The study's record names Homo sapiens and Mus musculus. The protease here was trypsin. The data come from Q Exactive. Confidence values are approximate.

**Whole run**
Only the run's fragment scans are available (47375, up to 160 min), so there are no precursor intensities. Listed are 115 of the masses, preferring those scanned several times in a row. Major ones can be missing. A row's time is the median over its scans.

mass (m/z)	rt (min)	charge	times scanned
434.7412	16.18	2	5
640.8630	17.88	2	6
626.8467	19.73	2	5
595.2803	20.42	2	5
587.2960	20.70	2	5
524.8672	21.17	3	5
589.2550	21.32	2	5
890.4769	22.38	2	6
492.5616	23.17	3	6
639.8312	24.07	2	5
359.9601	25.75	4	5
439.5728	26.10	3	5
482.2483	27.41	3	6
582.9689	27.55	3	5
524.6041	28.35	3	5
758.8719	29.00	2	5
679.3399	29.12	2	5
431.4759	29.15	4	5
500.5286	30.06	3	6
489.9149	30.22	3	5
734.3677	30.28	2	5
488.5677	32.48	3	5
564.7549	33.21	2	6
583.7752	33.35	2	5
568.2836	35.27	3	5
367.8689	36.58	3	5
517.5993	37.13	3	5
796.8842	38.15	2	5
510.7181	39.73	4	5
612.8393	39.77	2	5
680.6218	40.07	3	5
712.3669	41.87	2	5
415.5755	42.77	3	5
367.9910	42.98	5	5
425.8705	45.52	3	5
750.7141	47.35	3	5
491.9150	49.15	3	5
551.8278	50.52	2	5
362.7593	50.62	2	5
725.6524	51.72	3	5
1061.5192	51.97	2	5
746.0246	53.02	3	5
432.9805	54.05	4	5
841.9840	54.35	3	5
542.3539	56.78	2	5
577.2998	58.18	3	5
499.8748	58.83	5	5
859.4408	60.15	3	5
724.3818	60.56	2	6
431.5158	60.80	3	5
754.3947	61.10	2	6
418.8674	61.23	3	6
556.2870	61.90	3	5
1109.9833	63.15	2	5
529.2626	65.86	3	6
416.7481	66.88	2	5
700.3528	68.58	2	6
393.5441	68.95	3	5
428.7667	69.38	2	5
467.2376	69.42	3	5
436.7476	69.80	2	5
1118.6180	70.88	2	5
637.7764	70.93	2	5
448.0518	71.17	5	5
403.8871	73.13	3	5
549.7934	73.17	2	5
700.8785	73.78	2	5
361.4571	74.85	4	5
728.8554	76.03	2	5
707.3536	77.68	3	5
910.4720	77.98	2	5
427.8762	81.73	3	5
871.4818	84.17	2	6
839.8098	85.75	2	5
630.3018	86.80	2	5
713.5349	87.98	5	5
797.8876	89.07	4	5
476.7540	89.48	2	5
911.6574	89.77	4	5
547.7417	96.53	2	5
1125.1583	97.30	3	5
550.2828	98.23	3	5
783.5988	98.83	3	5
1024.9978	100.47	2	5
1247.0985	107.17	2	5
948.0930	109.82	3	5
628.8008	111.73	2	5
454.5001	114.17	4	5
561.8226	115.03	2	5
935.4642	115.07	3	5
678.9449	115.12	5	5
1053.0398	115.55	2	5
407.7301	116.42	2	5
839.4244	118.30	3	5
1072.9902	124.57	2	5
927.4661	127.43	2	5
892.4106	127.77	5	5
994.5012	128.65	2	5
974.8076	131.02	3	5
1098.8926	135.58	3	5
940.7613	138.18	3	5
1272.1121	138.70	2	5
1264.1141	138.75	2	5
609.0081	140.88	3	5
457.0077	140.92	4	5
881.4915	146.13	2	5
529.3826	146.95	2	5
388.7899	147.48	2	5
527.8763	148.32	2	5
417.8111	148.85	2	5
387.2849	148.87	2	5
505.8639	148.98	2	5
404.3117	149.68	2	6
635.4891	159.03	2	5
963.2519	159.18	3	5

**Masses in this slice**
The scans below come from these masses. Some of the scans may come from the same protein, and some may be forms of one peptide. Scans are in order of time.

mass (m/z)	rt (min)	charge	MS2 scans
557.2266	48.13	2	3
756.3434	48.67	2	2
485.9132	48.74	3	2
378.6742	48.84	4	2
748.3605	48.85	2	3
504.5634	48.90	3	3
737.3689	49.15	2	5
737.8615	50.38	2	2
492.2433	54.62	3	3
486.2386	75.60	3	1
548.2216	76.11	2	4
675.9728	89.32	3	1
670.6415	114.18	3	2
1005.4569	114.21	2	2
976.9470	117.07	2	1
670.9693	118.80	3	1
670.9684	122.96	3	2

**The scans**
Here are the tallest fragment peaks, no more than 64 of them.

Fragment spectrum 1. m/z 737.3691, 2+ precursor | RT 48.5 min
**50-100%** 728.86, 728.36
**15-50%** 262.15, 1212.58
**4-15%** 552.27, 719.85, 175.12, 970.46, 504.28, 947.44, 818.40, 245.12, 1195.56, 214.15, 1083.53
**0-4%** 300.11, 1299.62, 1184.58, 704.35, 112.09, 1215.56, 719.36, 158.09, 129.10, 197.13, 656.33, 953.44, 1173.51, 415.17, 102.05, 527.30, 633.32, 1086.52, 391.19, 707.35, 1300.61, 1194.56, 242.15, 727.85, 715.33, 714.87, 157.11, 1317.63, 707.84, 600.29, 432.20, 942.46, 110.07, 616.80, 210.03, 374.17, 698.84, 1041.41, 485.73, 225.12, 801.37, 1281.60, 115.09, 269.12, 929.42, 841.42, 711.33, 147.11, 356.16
Explained peaks:
ion	m/z
y1 +R	175.12
y2 +S	262.15
y3 +E	391.19
y4 +L	504.28
y5 +E	633.32
y6 +A	704.35
y7 +N	818.40
y8 +E	947.44
y9++ +R	552.27
y10++ +E	616.80
b2 +QL	242.15
b4 +ER	527.30
b5 +E	656.33
b7 +NA	841.42
b8 +E	970.46
b8++	485.73
b9 +L	1083.53
b10 +E	1212.58
b11 +S	1299.62
y1-H2O	157.11
y1-NH3	158.09
y2-NH3	245.12
y3-NH3	374.17
y7-NH3	801.37
y8-H2O	929.42
y9-NH3	1086.52
y10-NH3	1215.56
b2-NH3	225.12
b8-NH3	953.44
b10-H2O	1194.56
b10-NH3	1195.56
b11-H2O	1281.60
a2	214.15
a8	942.46
a10	1184.58
precursor-H2O++	728.36
precursor-NH3++	728.86
immonium E	102.05
immonium R-NH3	112.09
Possible identities: {"QLERENAELESR": "99%"}

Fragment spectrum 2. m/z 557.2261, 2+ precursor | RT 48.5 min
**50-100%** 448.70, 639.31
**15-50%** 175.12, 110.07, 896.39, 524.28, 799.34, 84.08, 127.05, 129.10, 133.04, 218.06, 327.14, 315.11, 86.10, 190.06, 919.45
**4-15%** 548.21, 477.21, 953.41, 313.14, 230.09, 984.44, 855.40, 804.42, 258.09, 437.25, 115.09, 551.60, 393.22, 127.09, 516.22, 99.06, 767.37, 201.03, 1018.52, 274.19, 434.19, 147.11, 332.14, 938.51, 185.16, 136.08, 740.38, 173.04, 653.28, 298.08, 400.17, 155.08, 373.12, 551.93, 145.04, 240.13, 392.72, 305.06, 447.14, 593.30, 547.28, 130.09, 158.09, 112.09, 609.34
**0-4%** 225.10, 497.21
Explained peaks:
ion	m/z
y1 +R	175.12
y2 +V	274.19
y3 +Y	437.25
y4 +S	524.28
y5 +N(+0.98)	639.31
y6 +C(+57.02)	799.34
y6++	400.17
y7 +P	896.39
y7++	448.70
y8 +G	953.41
y8++	477.21
b2 +C(+57.02)G	218.06
b3 +P	315.11
y1-NH3	158.09
a1	133.04
a2	190.06
int GP-CO	127.09
int GP	155.08
int PC(+57.02)-CO	230.09
int PC(+57.02)	258.09
int PC(+57.02)N(+0.98)	373.12
immonium R-NH3	112.09
immonium Y	136.08
Possible identities: {"C(+57.02)GPC(+57.02)N(+0.98)SYVR": "99%"}

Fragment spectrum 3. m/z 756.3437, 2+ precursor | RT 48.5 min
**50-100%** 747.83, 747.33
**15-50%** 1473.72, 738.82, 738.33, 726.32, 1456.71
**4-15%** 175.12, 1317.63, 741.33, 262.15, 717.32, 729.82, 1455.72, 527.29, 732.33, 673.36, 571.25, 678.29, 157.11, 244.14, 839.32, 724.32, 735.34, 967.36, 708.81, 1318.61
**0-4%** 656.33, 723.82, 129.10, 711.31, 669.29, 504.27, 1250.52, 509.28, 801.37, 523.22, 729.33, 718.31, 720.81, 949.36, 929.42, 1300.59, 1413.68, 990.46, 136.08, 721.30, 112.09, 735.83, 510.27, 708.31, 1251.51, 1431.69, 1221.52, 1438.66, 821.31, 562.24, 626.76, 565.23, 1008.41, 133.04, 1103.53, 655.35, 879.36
Against scan 1, the neutral mass is about 37.95 Da heavier. Shared peaks include scan 1's y1, y2 and y4. Shifted by that mass: scan 1's b4 to 565.23, b7 to 879.36, b8 to 1008.41, b10 to 1250.52.
Explained peaks:
ion	m/z
y1 +R	175.12
y2 +S	262.15
y4 +LE	504.27
y9	1103.53
b4	565.23
b7 +ENA	879.36
b8 +E	1008.41
b10 +LE	1250.52
b11++ +S	669.29
y1-H2O	157.11
y2-H2O	244.14
y7-NH3	801.37
y8-H2O	929.42
y10-H2O++	626.76
precursor-H2O++	747.33
precursor-NH3++	747.83
immonium R-NH3	112.09
Possible identities: {"QLERENAELESR + a calcium ion in place of two protons (+37.947 Da) (site open)": "60%"}

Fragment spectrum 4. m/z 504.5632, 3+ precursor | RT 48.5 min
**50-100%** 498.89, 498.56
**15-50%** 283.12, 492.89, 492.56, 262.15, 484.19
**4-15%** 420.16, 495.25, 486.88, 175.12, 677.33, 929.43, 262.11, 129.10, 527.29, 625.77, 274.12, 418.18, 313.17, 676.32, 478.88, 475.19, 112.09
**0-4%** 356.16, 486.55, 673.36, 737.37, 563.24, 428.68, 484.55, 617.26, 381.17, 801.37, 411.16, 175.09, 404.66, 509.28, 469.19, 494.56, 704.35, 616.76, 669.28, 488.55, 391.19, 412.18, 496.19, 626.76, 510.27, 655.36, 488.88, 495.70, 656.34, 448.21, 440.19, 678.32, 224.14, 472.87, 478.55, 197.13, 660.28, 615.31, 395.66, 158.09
Explained peaks: no ion series assigned
Possible identities: not identified

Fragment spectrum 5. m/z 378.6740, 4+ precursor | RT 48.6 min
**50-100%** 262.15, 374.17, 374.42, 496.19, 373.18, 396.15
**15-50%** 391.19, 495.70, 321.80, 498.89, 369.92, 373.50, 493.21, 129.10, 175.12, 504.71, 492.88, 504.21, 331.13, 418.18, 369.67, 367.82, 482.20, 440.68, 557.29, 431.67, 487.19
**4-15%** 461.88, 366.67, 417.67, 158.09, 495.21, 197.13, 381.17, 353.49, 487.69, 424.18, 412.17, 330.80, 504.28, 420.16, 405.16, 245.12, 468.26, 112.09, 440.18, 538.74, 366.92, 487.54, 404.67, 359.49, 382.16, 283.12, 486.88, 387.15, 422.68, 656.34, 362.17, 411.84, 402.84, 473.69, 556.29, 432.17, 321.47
Relative to scan 1, this peptide measures about 37.94 Da heavier. Shared peaks include scan 1's y1, y2, y3 and y4. Moved by the same mass, divided by the ion's charge: scan 1's b8++ to 504.71.
Explained peaks:
ion	m/z
y1 +R	175.12
y2 +S	262.15
y3 +E	391.19
y4 +L	504.28
y10+++	424.18
y11+++ +L	461.88
b4++	283.12
b6++ +EN	404.67
b8++ +AE	504.71
y1-NH3	158.09
y2-NH3	245.12
y3-H2O	373.18
b6-NH3++	396.15
b7-NH3++	431.67
b8-H2O++	495.70
b8-NH3++	496.19
precursor-H2O++++	374.17
precursor-NH3++++	374.42
immonium R-NH3	112.09
Possible identities: {"QLERENAELESR with a calcium ion in place of two protons (+37.947 Da); the site is not settled": "90%"}

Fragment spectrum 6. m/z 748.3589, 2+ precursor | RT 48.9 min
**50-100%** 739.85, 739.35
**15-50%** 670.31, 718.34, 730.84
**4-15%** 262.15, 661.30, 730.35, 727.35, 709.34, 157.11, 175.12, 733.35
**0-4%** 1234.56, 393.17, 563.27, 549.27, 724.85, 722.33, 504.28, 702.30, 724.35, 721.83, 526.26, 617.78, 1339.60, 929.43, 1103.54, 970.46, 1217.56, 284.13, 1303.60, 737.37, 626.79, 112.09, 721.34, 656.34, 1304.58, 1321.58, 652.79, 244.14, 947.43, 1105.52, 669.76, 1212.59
Compared with scan 1, this peptide measures about 21.98 Da heavier. The peaks in common include scan 1's y1, y2, y4 and y8. Shifted by that mass: scan 1's b4 to 549.27, b9 to 1105.52, b10 to 1234.56.
Explained peaks:
ion	m/z
y1 +R	175.12
y2 +S	262.15
y4 +LE	504.28
y8	947.43
y9 +R	1103.54
b3 +QLE(+21.98)	393.17
b4 +R	549.27
b9	1105.52
b10 +E	1234.56
b10++	617.78
b11++ +S	661.30
y1-H2O	157.11
y2-H2O	244.14
y8-H2O	929.43
b11-H2O	1303.60
b11-NH3	1304.58
b11-NH3++	652.79
precursor-H2O++	739.35
precursor-NH3++	739.85
immonium R-NH3	112.09
Possible identities: {"QLERENAELESR with a sodium ion in place of a proton (+21.982 Da) (unlocalised)": "90%"}

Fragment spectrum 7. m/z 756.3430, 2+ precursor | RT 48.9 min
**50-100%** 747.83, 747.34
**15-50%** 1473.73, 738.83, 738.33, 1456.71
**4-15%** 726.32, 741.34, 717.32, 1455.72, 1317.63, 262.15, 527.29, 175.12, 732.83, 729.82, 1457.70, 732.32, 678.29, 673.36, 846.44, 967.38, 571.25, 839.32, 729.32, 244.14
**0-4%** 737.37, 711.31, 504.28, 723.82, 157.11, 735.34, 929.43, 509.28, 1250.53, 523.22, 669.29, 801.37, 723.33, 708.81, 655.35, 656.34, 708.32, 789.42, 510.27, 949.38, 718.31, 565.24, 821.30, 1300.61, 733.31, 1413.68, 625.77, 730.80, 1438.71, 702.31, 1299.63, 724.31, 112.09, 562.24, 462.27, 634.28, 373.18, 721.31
Explained peaks: no ion series assigned
Possible identities: not identified

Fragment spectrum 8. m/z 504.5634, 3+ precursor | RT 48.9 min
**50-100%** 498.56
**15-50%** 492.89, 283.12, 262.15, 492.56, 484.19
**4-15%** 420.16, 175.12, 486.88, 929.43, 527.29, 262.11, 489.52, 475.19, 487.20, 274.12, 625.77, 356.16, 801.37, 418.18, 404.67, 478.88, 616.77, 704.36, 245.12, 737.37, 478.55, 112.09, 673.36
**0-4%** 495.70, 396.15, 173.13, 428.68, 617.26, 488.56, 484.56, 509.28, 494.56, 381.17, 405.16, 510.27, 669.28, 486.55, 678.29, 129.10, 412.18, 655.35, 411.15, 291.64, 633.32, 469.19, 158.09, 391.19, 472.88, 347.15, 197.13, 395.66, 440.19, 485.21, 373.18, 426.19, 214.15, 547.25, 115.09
The same neutral mass as scan 5, at another charge and at about the same time. A modification may sit on another residue here, which would move the fragments between the two sites. Shared peaks include that scan's b6++, y1, y2 and y3.
Explained peaks:
ion	m/z
y1 +R	175.12
y2 +S	262.15
y3 +E	391.19
y5 +EL	633.32
y6 +A	704.36
b4	527.29
b6++ +E(+37.95)N	404.67
b7++ +A	440.19
b10++ +ELE	625.77
b11++ +S	669.28
y1-NH3	158.09
y2-NH3	245.12
y3-H2O	373.18
y7-NH3	801.37
y8-H2O++	484.19
b4-H2O	509.28
b4-NH3	510.27
b6-H2O++	395.66
b6-NH3++	396.15
b8-H2O++	495.70
b10-H2O++	616.77
b10-NH3++	617.26
a2	214.15
precursor-H2O+++	498.56
immonium R-NH3	112.09
Possible identities: {"QLERENAELESR with a calcium ion in place of two protons (+37.947 Da) (unlocalised)": "90%"}

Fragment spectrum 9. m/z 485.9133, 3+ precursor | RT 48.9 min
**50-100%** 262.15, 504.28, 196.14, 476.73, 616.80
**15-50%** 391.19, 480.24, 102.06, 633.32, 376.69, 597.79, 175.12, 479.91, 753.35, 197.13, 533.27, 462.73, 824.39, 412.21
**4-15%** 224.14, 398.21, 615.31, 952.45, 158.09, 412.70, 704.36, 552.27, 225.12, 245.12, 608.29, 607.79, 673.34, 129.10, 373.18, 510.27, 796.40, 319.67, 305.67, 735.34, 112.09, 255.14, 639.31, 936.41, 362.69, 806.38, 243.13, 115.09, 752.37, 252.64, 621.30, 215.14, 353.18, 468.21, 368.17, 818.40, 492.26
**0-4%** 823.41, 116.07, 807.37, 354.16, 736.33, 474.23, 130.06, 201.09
Explained peaks: no ion series assigned
Possible identities: unknown

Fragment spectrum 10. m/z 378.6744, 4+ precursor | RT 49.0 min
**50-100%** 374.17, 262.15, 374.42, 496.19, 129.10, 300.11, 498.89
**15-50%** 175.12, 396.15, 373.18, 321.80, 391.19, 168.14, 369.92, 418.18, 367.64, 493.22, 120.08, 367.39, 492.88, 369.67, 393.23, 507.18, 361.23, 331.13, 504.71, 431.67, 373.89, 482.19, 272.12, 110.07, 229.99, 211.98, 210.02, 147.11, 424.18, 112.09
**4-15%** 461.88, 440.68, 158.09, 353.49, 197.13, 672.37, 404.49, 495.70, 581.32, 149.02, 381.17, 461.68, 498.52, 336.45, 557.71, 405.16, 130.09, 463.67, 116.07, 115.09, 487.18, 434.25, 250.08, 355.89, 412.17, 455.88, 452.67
The same neutral mass as scan 8, in a different charge state and at about the same time. A modification may sit on another residue here, which would move the fragments between the two sites. The peaks in common include that scan's y1, y2 and y3.
Explained peaks:
ion	m/z
y1 +R	175.12
y2 +S	262.15
y3 +E	391.19
y9+++	381.17
y10+++ +E	424.18
y11+++ +L	461.88
b8++	504.71
y1-NH3	158.09
y3-H2O	373.18
b8-H2O++	495.70
b8-NH3++	496.19
precursor-H2O++++	374.17
immonium R-NH3	112.09
precursor-H2O++++ iso1	374.42
Possible identities: {"QLERENAELESR with a calcium ion in place of two protons (+37.947 Da); the site is not settled": "90%"}

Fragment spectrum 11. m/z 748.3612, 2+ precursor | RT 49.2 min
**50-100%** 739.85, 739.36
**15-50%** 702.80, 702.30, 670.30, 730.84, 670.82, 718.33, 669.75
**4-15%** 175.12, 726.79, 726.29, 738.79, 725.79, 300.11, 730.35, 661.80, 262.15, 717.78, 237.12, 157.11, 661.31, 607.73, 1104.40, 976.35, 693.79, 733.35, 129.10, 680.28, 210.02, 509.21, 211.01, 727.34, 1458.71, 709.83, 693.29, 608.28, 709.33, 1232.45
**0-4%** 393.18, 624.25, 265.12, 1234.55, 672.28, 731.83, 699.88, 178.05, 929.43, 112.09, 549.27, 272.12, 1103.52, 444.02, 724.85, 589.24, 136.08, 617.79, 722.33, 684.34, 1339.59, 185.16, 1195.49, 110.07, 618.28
The same neutral mass and time as scan 6, whose b3, b4, b10, b10++, b11++, y2 and y9 are here too. So it is probably the same peptide, although on its own this scan gives no match.
Explained peaks: no ion series assigned
Possible identities: not identified

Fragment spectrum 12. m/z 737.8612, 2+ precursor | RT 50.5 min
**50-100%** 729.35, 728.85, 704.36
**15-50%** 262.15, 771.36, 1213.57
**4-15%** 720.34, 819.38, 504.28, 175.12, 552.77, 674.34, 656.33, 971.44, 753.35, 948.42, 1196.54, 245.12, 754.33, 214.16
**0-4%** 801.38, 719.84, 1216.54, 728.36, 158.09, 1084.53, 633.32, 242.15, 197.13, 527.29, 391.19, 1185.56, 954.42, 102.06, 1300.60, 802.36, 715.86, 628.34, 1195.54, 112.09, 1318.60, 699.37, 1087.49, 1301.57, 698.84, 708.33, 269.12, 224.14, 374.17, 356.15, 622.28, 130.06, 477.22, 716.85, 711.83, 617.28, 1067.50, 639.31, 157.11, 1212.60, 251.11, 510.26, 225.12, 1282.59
Relative to scan 1, this peptide measures about 0.98 Da heavier. The peaks in common include scan 1's b4, b5, y1, y2, y3, y4, y5 and y6. Shifted by that mass: that scan's b8 to 971.44, b9 to 1084.53, b10 to 1213.57, b11 to 1300.60, y7 to 819.38.
Explained peaks:
ion	m/z
y1 +R	175.12
y2 +S	262.15
y3 +E	391.19
y4 +L	504.28
y5 +E	633.32
y6 +A	704.36
y7 +N(+0.98)	819.38
y8 +E	948.42
y9++ +R	552.77
y10++ +E	617.28
b2 +QL	242.15
b4 +ER	527.29
b5 +E	656.33
b6 +N(+0.98)	771.36
b8 +AE	971.44
b9 +L	1084.53
b10 +E	1213.57
b11 +S	1300.60
y1-H2O	157.11
y1-NH3	158.09
y2-NH3	245.12
y3-NH3	374.17
y7-H2O	801.38
y7-NH3	802.36
y9-NH3	1087.49
y10-NH3	1216.54
b2-H2O	224.14
b2-NH3	225.12
b4-NH3	510.26
b5-NH3	639.31
b6-H2O	753.35
b6-NH3	754.33
b8-NH3	954.42
b8-H2O++	477.22
b9-NH3	1067.50
b10-NH3	1196.54
b11-H2O	1282.59
a2	214.16
a5	628.34
precursor-H2O++	728.85
precursor-NH3++	729.35
immonium E	102.06
immonium R-NH3	112.09
Possible identities: {"QLEREN(+0.98)AELESR": "99%"}

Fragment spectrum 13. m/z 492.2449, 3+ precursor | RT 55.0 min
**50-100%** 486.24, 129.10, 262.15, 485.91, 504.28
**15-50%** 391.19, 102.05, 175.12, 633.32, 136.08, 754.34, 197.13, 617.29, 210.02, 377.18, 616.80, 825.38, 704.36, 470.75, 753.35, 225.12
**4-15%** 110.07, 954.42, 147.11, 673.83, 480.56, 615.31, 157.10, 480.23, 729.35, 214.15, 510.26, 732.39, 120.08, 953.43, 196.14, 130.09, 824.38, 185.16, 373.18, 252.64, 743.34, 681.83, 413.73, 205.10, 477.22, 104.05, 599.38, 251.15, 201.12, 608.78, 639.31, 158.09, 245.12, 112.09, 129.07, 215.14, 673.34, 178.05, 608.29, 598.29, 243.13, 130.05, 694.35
The same neutral mass as scan 12, in a different charge state, but 4 min later. A modification may sit on another residue here, which would move the fragments between the two sites. Recurring here: scan 12's y1, y2, y3, y4, y5 and y6.
Explained peaks:
ion	m/z
y1 +R	175.12
y2 +S	262.15
y3 +E	391.19
y4 +L	504.28
y4++	252.64
y5 +E	633.32
y6 +A	704.36
y10++	616.80
y11++ +L	673.34
b2 +Q(+0.98)L	243.13
y1-NH3	158.09
y2-NH3	245.12
y3-H2O	373.18
y5-H2O	615.31
y10-NH3++	608.29
b2-H2O	225.12
b4-H2O	510.26
b5-H2O	639.31
b6-H2O	753.35
b6-NH3	754.34
b6-H2O++	377.18
b7-NH3	825.38
b8-H2O	953.43
b8-NH3	954.42
b8-H2O++	477.22
b10-H2O++	598.29
a1	102.05
a2	215.14
precursor-H2O+++	486.24
immonium R-NH3	112.09
y10-NH3++ iso1	608.78
y10++ iso1	617.29
Possible identities: {"Q(+0.98)LERENAELESR": "70%", "QLEREN(+0.98)AELESR": "15%"}

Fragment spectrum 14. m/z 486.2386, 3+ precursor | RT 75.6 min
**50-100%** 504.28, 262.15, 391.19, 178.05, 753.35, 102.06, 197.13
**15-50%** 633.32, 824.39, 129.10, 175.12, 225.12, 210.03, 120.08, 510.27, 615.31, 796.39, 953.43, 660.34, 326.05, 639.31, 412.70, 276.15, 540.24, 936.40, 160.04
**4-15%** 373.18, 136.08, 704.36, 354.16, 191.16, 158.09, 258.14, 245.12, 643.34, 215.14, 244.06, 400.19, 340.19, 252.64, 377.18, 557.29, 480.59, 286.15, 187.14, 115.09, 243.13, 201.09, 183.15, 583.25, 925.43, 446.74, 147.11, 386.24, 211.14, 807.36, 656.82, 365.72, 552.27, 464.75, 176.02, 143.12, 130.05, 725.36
Compared with scan 1, the neutral mass is about 17.03 Da lighter. The peaks in common include scan 1's y1, y2, y3, y4, y5, y6 and y9++. Shifted by that mass: scan 1's b2 to 225.12, b4 to 510.27, b5 to 639.31, b7 to 824.39, b8 to 953.43.
Explained peaks:
ion	m/z
y1 +R	175.12
y2 +S	262.15
y3 +E	391.19
y4 +L	504.28
y4++	252.64
y5 +E	633.32
y6 +A	704.36
y9++ +REN	552.27
b2 +(-17.03)-QL	225.12
b3 +E	354.16
b4 +R	510.27
b5 +E	639.31
b6 +N	753.35
b6++	377.18
b7 +A	824.39
b7++	412.70
b8 +E	953.43
y1-NH3	158.09
y2-NH3	245.12
y3-H2O	373.18
y5-H2O	615.31
b7-NH3	807.36
b8-NH3	936.40
a2	197.13
a6	725.36
a7	796.39
int AE	201.09
int LE-CO	215.14
int LE	243.13
int ER	286.15
int REN	400.19
immonium E	102.06
Possible identities: {"(-17.03)-QLERENAELESR": "99%"}

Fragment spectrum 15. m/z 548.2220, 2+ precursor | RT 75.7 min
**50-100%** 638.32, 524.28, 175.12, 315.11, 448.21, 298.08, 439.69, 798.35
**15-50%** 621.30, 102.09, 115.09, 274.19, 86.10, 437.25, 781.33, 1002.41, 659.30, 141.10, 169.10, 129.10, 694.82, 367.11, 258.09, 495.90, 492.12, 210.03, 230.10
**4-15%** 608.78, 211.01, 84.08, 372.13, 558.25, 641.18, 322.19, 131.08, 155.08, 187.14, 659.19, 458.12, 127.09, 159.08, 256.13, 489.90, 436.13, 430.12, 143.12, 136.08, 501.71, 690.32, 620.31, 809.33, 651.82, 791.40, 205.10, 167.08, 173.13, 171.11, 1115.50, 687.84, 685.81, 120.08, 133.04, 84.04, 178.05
Compared with scan 2, the neutral mass is about 18.01 Da lighter. Recurring here: scan 2's y1, y2, y3 and y4.
Explained peaks:
ion	m/z
y1 +R	175.12
y2 +V	274.19
y3 +Y	437.25
y4 +S	524.28
y5 +N	638.32
y6 +C(+57.02)	798.35
y7++ +P	448.21
b3 +C(+39.99)GP	298.08
b4 +C(+57.02)	458.12
b6 +NS	659.19
y5-H2O	620.31
y5-NH3	621.30
y6-NH3	781.33
y7-NH3++	439.69
b6-H2O	641.18
a4	430.12
int GP-CO	127.09
int GP	155.08
int PC(+57.02)-CO	230.10
int PC(+57.02)	258.09
int GPC(+57.02)	315.11
int PC(+57.02)N	372.13
immonium C(cam)	133.04
immonium Y	136.08
Possible identities: {"C(+39.99)GPC(+57.02)NSYVR": "75%"}

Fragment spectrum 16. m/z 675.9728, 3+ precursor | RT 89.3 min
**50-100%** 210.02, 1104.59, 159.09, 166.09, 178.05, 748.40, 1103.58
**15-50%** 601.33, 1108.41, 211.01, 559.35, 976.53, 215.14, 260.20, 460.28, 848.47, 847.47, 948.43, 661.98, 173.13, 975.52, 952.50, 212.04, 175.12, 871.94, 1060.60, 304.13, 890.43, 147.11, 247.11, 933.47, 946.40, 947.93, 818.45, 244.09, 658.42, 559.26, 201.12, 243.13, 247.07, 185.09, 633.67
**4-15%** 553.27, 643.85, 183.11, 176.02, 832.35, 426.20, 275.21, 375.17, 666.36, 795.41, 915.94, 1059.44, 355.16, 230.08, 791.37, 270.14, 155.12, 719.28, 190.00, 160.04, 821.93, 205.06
Explained peaks:
ion	m/z
y1 +K	147.11
y2 +I	260.20
y4 +AE	460.28
y5 +V	559.35
y6 +V	658.42
y7 +C(+57.02)	818.45
y8 +D	933.47
y15++	890.43
y16++ +D	947.93
b2 +MD	247.07
b6	719.28
b7 +L	832.35
b8 +N	946.40
y16-CH4SO++	915.94
y16++ iso1	948.43
Possible identities: {"MDNSRDLNM(+15.99)DC(+57.02)VVAEIK": "99%"}

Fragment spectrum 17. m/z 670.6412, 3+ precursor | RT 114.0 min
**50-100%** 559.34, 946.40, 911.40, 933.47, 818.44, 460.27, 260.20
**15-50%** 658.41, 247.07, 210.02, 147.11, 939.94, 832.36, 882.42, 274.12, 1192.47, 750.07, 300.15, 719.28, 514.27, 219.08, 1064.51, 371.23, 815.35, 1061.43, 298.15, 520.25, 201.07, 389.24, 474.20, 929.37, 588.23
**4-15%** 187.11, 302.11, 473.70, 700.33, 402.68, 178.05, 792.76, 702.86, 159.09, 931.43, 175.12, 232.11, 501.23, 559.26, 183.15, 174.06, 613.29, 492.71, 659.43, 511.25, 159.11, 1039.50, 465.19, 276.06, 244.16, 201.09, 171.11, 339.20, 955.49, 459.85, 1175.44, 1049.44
Against scan 16, this peptide measures about 15.99 Da lighter. Shared peaks include scan 16's b8, y1, y2, y4, y5, y6, y7 and y8. Moved by the same mass, divided by the ion's charge: that scan's y15++ to 882.42, y16++ to 939.94.
Explained peaks:
ion	m/z
y1 +K	147.11
y2 +I	260.20
y3 +E	389.24
y4 +A	460.27
y5 +V	559.34
y6 +V	658.41
y7 +C(+57.02)	818.44
y8 +D	933.47
y9 +M	1064.51
y15++	882.42
y16++ +D	939.94
b2 +MD	247.07
b6	719.28
b7 +L	832.36
b8 +N	946.40
b8++	473.70
b10 +MD	1192.47
y3-H2O	371.23
y16-NH3++	931.43
b8-NH3	929.37
b8-NH3++	465.19
b10-NH3	1175.44
b10-NH3++	588.23
a2	219.08
int VA	171.11
int AE	201.09
int DC(+57.02)	276.06
int VAE	300.15
int DLNM	474.20
Possible identities: {"MDNSRDLNMDC(+57.02)VVAEIK": "99%"}

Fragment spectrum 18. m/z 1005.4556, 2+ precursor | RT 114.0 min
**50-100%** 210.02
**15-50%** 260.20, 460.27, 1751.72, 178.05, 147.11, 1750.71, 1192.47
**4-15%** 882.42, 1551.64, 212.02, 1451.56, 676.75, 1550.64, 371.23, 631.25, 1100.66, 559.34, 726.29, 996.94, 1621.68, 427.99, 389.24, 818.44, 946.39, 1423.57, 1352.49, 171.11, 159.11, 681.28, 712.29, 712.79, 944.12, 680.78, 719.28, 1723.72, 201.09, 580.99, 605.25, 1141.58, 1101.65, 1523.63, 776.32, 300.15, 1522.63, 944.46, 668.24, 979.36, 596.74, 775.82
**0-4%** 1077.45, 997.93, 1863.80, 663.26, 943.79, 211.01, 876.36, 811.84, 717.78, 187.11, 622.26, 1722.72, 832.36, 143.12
Same neutral mass as scan 17, at another charge and at about the same time. Shared peaks include scan 17's b10, y1, y2, y3, y4, y5, y7 and y15++.
Explained peaks:
ion	m/z
y1 +K	147.11
y2 +I	260.20
y3 +E	389.24
y4 +A	460.27
y5 +V	559.34
y7 +C(+57.02)V	818.44
y15++	882.42
b6	719.28
b7 +L	832.36
b8 +N	946.39
b9 +M	1077.45
b10 +D	1192.47
b10++	596.74
b11 +C(+57.02)	1352.49
b11++	676.75
b12 +V	1451.56
b12++	726.29
b13 +V	1550.64
b13++	775.82
b14 +A	1621.68
b15 +E	1750.71
b16 +I	1863.80
y3-H2O	371.23
b11-NH3++	668.24
b12-NH3++	717.78
a12	1423.57
a13	1522.63
a15	1722.72
precursor-NH3++	996.94
int VA-CO	143.12
int VA	171.11
int AE	201.09
int VAE	300.15
b13++ iso1	776.32
a13 iso1	1523.63
b13 iso1	1551.64
a15 iso1	1723.72
b15 iso1	1751.72
Possible identities: {"MDNSRDLNMDC(+57.02)VVAEIK": "99%"}

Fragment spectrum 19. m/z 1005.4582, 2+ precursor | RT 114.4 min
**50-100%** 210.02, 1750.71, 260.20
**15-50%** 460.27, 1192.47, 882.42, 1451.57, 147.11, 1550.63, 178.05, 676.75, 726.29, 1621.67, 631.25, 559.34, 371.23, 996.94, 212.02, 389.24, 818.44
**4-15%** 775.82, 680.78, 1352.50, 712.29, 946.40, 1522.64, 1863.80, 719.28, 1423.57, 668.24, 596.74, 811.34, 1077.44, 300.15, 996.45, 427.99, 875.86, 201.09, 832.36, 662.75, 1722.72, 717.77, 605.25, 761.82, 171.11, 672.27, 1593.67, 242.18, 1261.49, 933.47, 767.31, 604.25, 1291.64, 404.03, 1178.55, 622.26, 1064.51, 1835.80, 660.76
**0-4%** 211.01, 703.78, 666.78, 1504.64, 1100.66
Same neutral mass as scan 17, in a different charge state and at about the same time. Shared peaks include that scan's y2, y3, y4, y5, y7, y8, y9 and y15++.
Explained peaks:
ion	m/z
y1 +K	147.11
y2 +I	260.20
y3 +E	389.24
y4 +A	460.27
y5 +V	559.34
y7 +C(+57.02)V	818.44
y8 +D	933.47
y9 +M	1064.51
y10 +N	1178.55
y11 +L	1291.64
y15++	882.42
b5	604.25
b6 +D	719.28
b7 +L	832.36
b8 +N	946.40
b9 +M	1077.44
b10 +D	1192.47
b10++	596.74
b11 +C(+57.02)	1352.50
b11++	676.75
b12 +V	1451.57
b12++	726.29
b13 +V	1550.63
b13++	775.82
b14 +A	1621.67
b14++	811.34
b15 +E	1750.71
b15++	875.86
b16 +I	1863.80
y2-H2O	242.18
y3-H2O	371.23
b11-NH3++	668.24
b12-NH3++	717.77
b13-NH3++	767.31
a12	1423.57
a13	1522.64
a14	1593.67
a15	1722.72
a16	1835.80
precursor-H2O++	996.45
precursor-NH3++	996.94
int VA	171.11
int AE	201.09
int VAE	300.15
Possible identities: {"MDNSRDLNMDC(+57.02)VVAEIK": "99%"}

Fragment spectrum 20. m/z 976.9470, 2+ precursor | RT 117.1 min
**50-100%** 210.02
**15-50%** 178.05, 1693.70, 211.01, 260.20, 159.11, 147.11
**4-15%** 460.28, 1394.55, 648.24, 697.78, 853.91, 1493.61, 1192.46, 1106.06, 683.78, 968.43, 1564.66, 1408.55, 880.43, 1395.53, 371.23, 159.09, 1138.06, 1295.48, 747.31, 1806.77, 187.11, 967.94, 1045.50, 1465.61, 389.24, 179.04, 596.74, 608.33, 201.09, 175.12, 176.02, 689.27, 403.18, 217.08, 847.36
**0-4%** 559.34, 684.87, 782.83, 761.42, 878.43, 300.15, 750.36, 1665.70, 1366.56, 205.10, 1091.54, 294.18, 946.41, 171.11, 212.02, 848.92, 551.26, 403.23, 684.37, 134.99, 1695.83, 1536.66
Compared with scan 18, the neutral mass is about 57.02 Da lighter. Shared peaks include scan 18's b8, b10, b10++, y1, y2, y3, y4 and y5. Moved by the same mass, divided by the ion's charge: that scan's b11 to 1295.48, b11++ to 648.24, b12 to 1394.55, b12++ to 697.78, b13 to 1493.61.
Explained peaks:
ion	m/z
y1 +K	147.11
y2 +I	260.20
y3 +E	389.24
y4 +A	460.28
y5 +V	559.34
y7 +CV	761.42
y15++	853.91
b8	946.41
b10 +MD	1192.46
b10++	596.74
b11 +C	1295.48
b11++	648.24
b12 +V	1394.55
b12++	697.78
b13 +V	1493.61
b13++	747.31
b14 +A	1564.66
b14++	782.83
b15 +E	1693.70
b15++	847.36
b16 +I	1806.77
y3-H2O	371.23
b12-NH3++	689.27
a12	1366.56
a13	1465.61
a14	1536.66
a15	1665.70
precursor-H2O++	967.94
precursor-NH3++	968.43
int VA	171.11
int AE	201.09
int VAE	300.15
Possible identities: {"MDNSRDLNMDCVVAEIK": "99%"}

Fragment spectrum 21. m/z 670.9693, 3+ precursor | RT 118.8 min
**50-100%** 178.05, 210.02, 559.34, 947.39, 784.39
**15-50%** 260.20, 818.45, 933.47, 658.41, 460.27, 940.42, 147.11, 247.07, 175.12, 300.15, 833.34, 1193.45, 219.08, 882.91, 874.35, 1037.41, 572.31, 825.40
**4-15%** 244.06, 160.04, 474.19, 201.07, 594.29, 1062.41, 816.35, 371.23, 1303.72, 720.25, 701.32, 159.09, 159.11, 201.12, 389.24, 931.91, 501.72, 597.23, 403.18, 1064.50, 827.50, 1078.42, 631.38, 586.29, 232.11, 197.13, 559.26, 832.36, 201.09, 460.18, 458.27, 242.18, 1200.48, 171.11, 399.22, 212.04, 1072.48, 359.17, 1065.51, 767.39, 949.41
Compared with scan 19, the neutral mass is about 0.98 Da heavier. Shared peaks include that scan's y1, y2, y3, y4, y5, y7, y8 and y9. Moved by the same mass, divided by the ion's charge: that scan's b7 to 833.34, b8 to 947.39, b9 to 1078.42, b10 to 1193.45, b10++ to 597.23.
Explained peaks:
ion	m/z
y1 +K	147.11
y2 +I	260.20
y3 +E	389.24
y4 +A	460.27
y5 +V	559.34
y6 +V	658.41
y7 +C(+57.02)	818.45
y8 +D	933.47
y9 +M	1064.50
y14++	825.40
y15++ +N(+0.98)	882.91
y16++ +D	940.42
b2 +MD	247.07
b7	833.34
b8 +N	947.39
b8++	474.19
b9 +M	1078.42
b10 +D	1193.45
b10++	597.23
y2-H2O	242.18
y3-H2O	371.23
y16-NH3++	931.91
a2	219.08
int VA	171.11
int AE	201.09
int VAE	300.15
int N(+0.98)SR	359.17
int VVAE	399.22
Possible identities: {"MDN(+0.98)SRDLNMDC(+57.02)VVAEIK": "98%"}

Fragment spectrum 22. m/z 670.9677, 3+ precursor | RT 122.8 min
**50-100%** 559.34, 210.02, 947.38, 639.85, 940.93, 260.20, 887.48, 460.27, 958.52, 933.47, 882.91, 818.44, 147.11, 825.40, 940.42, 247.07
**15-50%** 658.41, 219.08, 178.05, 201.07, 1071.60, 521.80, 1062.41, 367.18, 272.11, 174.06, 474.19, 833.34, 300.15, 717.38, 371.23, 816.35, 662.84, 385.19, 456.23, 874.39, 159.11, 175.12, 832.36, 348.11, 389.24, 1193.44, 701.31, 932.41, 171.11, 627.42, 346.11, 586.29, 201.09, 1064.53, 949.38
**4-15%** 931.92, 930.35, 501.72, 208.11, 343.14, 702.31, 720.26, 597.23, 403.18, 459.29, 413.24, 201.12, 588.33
Same precursor as scan 21, but 4 min later. Recurring here: that scan's y4, y5, y6, y7, y8, y14++, y15++ and y16++.
Explained peaks:
ion	m/z
y1 +K	147.11
y2 +I	260.20
y3 +E	389.24
y4 +A	460.27
y5 +V	559.34
y6 +V	658.41
y7 +C(+57.02)	818.44
y8 +D	933.47
y14++	825.40
y15++ +N(+0.98)	882.91
y16++ +D	940.42
b2 +MD	247.07
b6	720.26
b7 +L	833.34
b8 +N	947.38
b8++	474.19
b10++ +MD	597.23
y3-H2O	371.23
y15-NH3++	874.39
a2	219.08
int VA	171.11
int AE	201.09
int VAE	300.15
int VAEI	413.24
y16++ iso1	940.93
Possible identities: {"MDN(+0.98)SRDLNMDC(+57.02)VVAEIK": "98%"}

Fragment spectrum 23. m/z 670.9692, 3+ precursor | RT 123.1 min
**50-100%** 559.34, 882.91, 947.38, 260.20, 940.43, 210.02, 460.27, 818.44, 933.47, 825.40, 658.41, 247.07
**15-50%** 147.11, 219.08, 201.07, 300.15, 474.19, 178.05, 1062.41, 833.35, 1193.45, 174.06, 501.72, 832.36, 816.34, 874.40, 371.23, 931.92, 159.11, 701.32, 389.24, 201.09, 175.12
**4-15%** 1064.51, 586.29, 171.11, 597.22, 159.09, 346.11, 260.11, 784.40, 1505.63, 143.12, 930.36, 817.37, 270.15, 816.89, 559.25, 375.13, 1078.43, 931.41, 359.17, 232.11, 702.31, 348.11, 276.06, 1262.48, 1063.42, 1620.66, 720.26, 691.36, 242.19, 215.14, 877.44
The same precursor as scan 21, but 4 min later. The peaks in common include scan 21's y5, y6, y7, y8, y9, y14++, y15++ and y16++.
Explained peaks:
ion	m/z
y1 +K	147.11
y2 +I	260.20
y3 +E	389.24
y4 +A	460.27
y5 +V	559.34
y6 +V	658.41
y7 +C(+57.02)	818.44
y8 +D	933.47
y9 +M	1064.51
y14++	825.40
y15++ +N(+0.98)	882.91
y16++ +D	940.43
b2 +MD	247.07
b6	720.26
b7 +L	833.35
b8 +N	947.38
b8++	474.19
b9 +M	1078.43
b10 +D	1193.45
y2-H2O	242.19
y3-H2O	371.23
y14-NH3++	816.89
y15-NH3++	874.40
y16-NH3++	931.92
b8-NH3	930.36
a2	219.08
int VA-CO	143.12
int VA	171.11
int AE	201.09
int C(+57.02)V-CO	232.11
int C(+57.02)V	260.11
int DC(+57.02)	276.06
int VAE	300.15
int DC(+57.02)V	375.13
Possible identities: {"MDN(+0.98)SRDLNMDC(+57.02)VVAEIK": "90%"}

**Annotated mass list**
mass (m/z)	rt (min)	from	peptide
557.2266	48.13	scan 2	C(+57.02)GPC(+57.02)N(+0.98)SYVR
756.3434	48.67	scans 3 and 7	QLERENAELESR, carrying a calcium ion in place of two protons (+37.947 Da) at an undetermined site (uncertain)
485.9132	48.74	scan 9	no label
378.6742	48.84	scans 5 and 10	QLERENAELESR with a calcium ion in place of two protons (+37.947 Da); the site is not settled
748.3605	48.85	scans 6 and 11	QLERENAELESR and a sodium ion in place of a proton (+21.982 Da), position not fixed by the fragments
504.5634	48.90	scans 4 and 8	QLERENAELESR, carrying a calcium ion in place of two protons (+37.947 Da) at an undetermined site
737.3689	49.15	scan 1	QLERENAELESR
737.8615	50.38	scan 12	QLEREN(+0.98)AELESR
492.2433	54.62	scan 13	Q(+0.98)LERENAELESR (site uncertain)
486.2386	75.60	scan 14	(-17.03)-QLERENAELESR
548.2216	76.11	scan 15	C(+39.99)GPC(+57.02)NSYVR (uncertain)
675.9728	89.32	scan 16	MDNSRDLNM(+15.99)DC(+57.02)VVAEIK
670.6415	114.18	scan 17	MDNSRDLNMDC(+57.02)VVAEIK
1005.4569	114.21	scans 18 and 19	MDNSRDLNMDC(+57.02)VVAEIK
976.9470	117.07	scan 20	MDNSRDLNMDCVVAEIK
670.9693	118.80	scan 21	MDN(+0.98)SRDLNMDC(+57.02)VVAEIK
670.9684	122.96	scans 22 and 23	MDN(+0.98)SRDLNMDC(+57.02)VVAEIK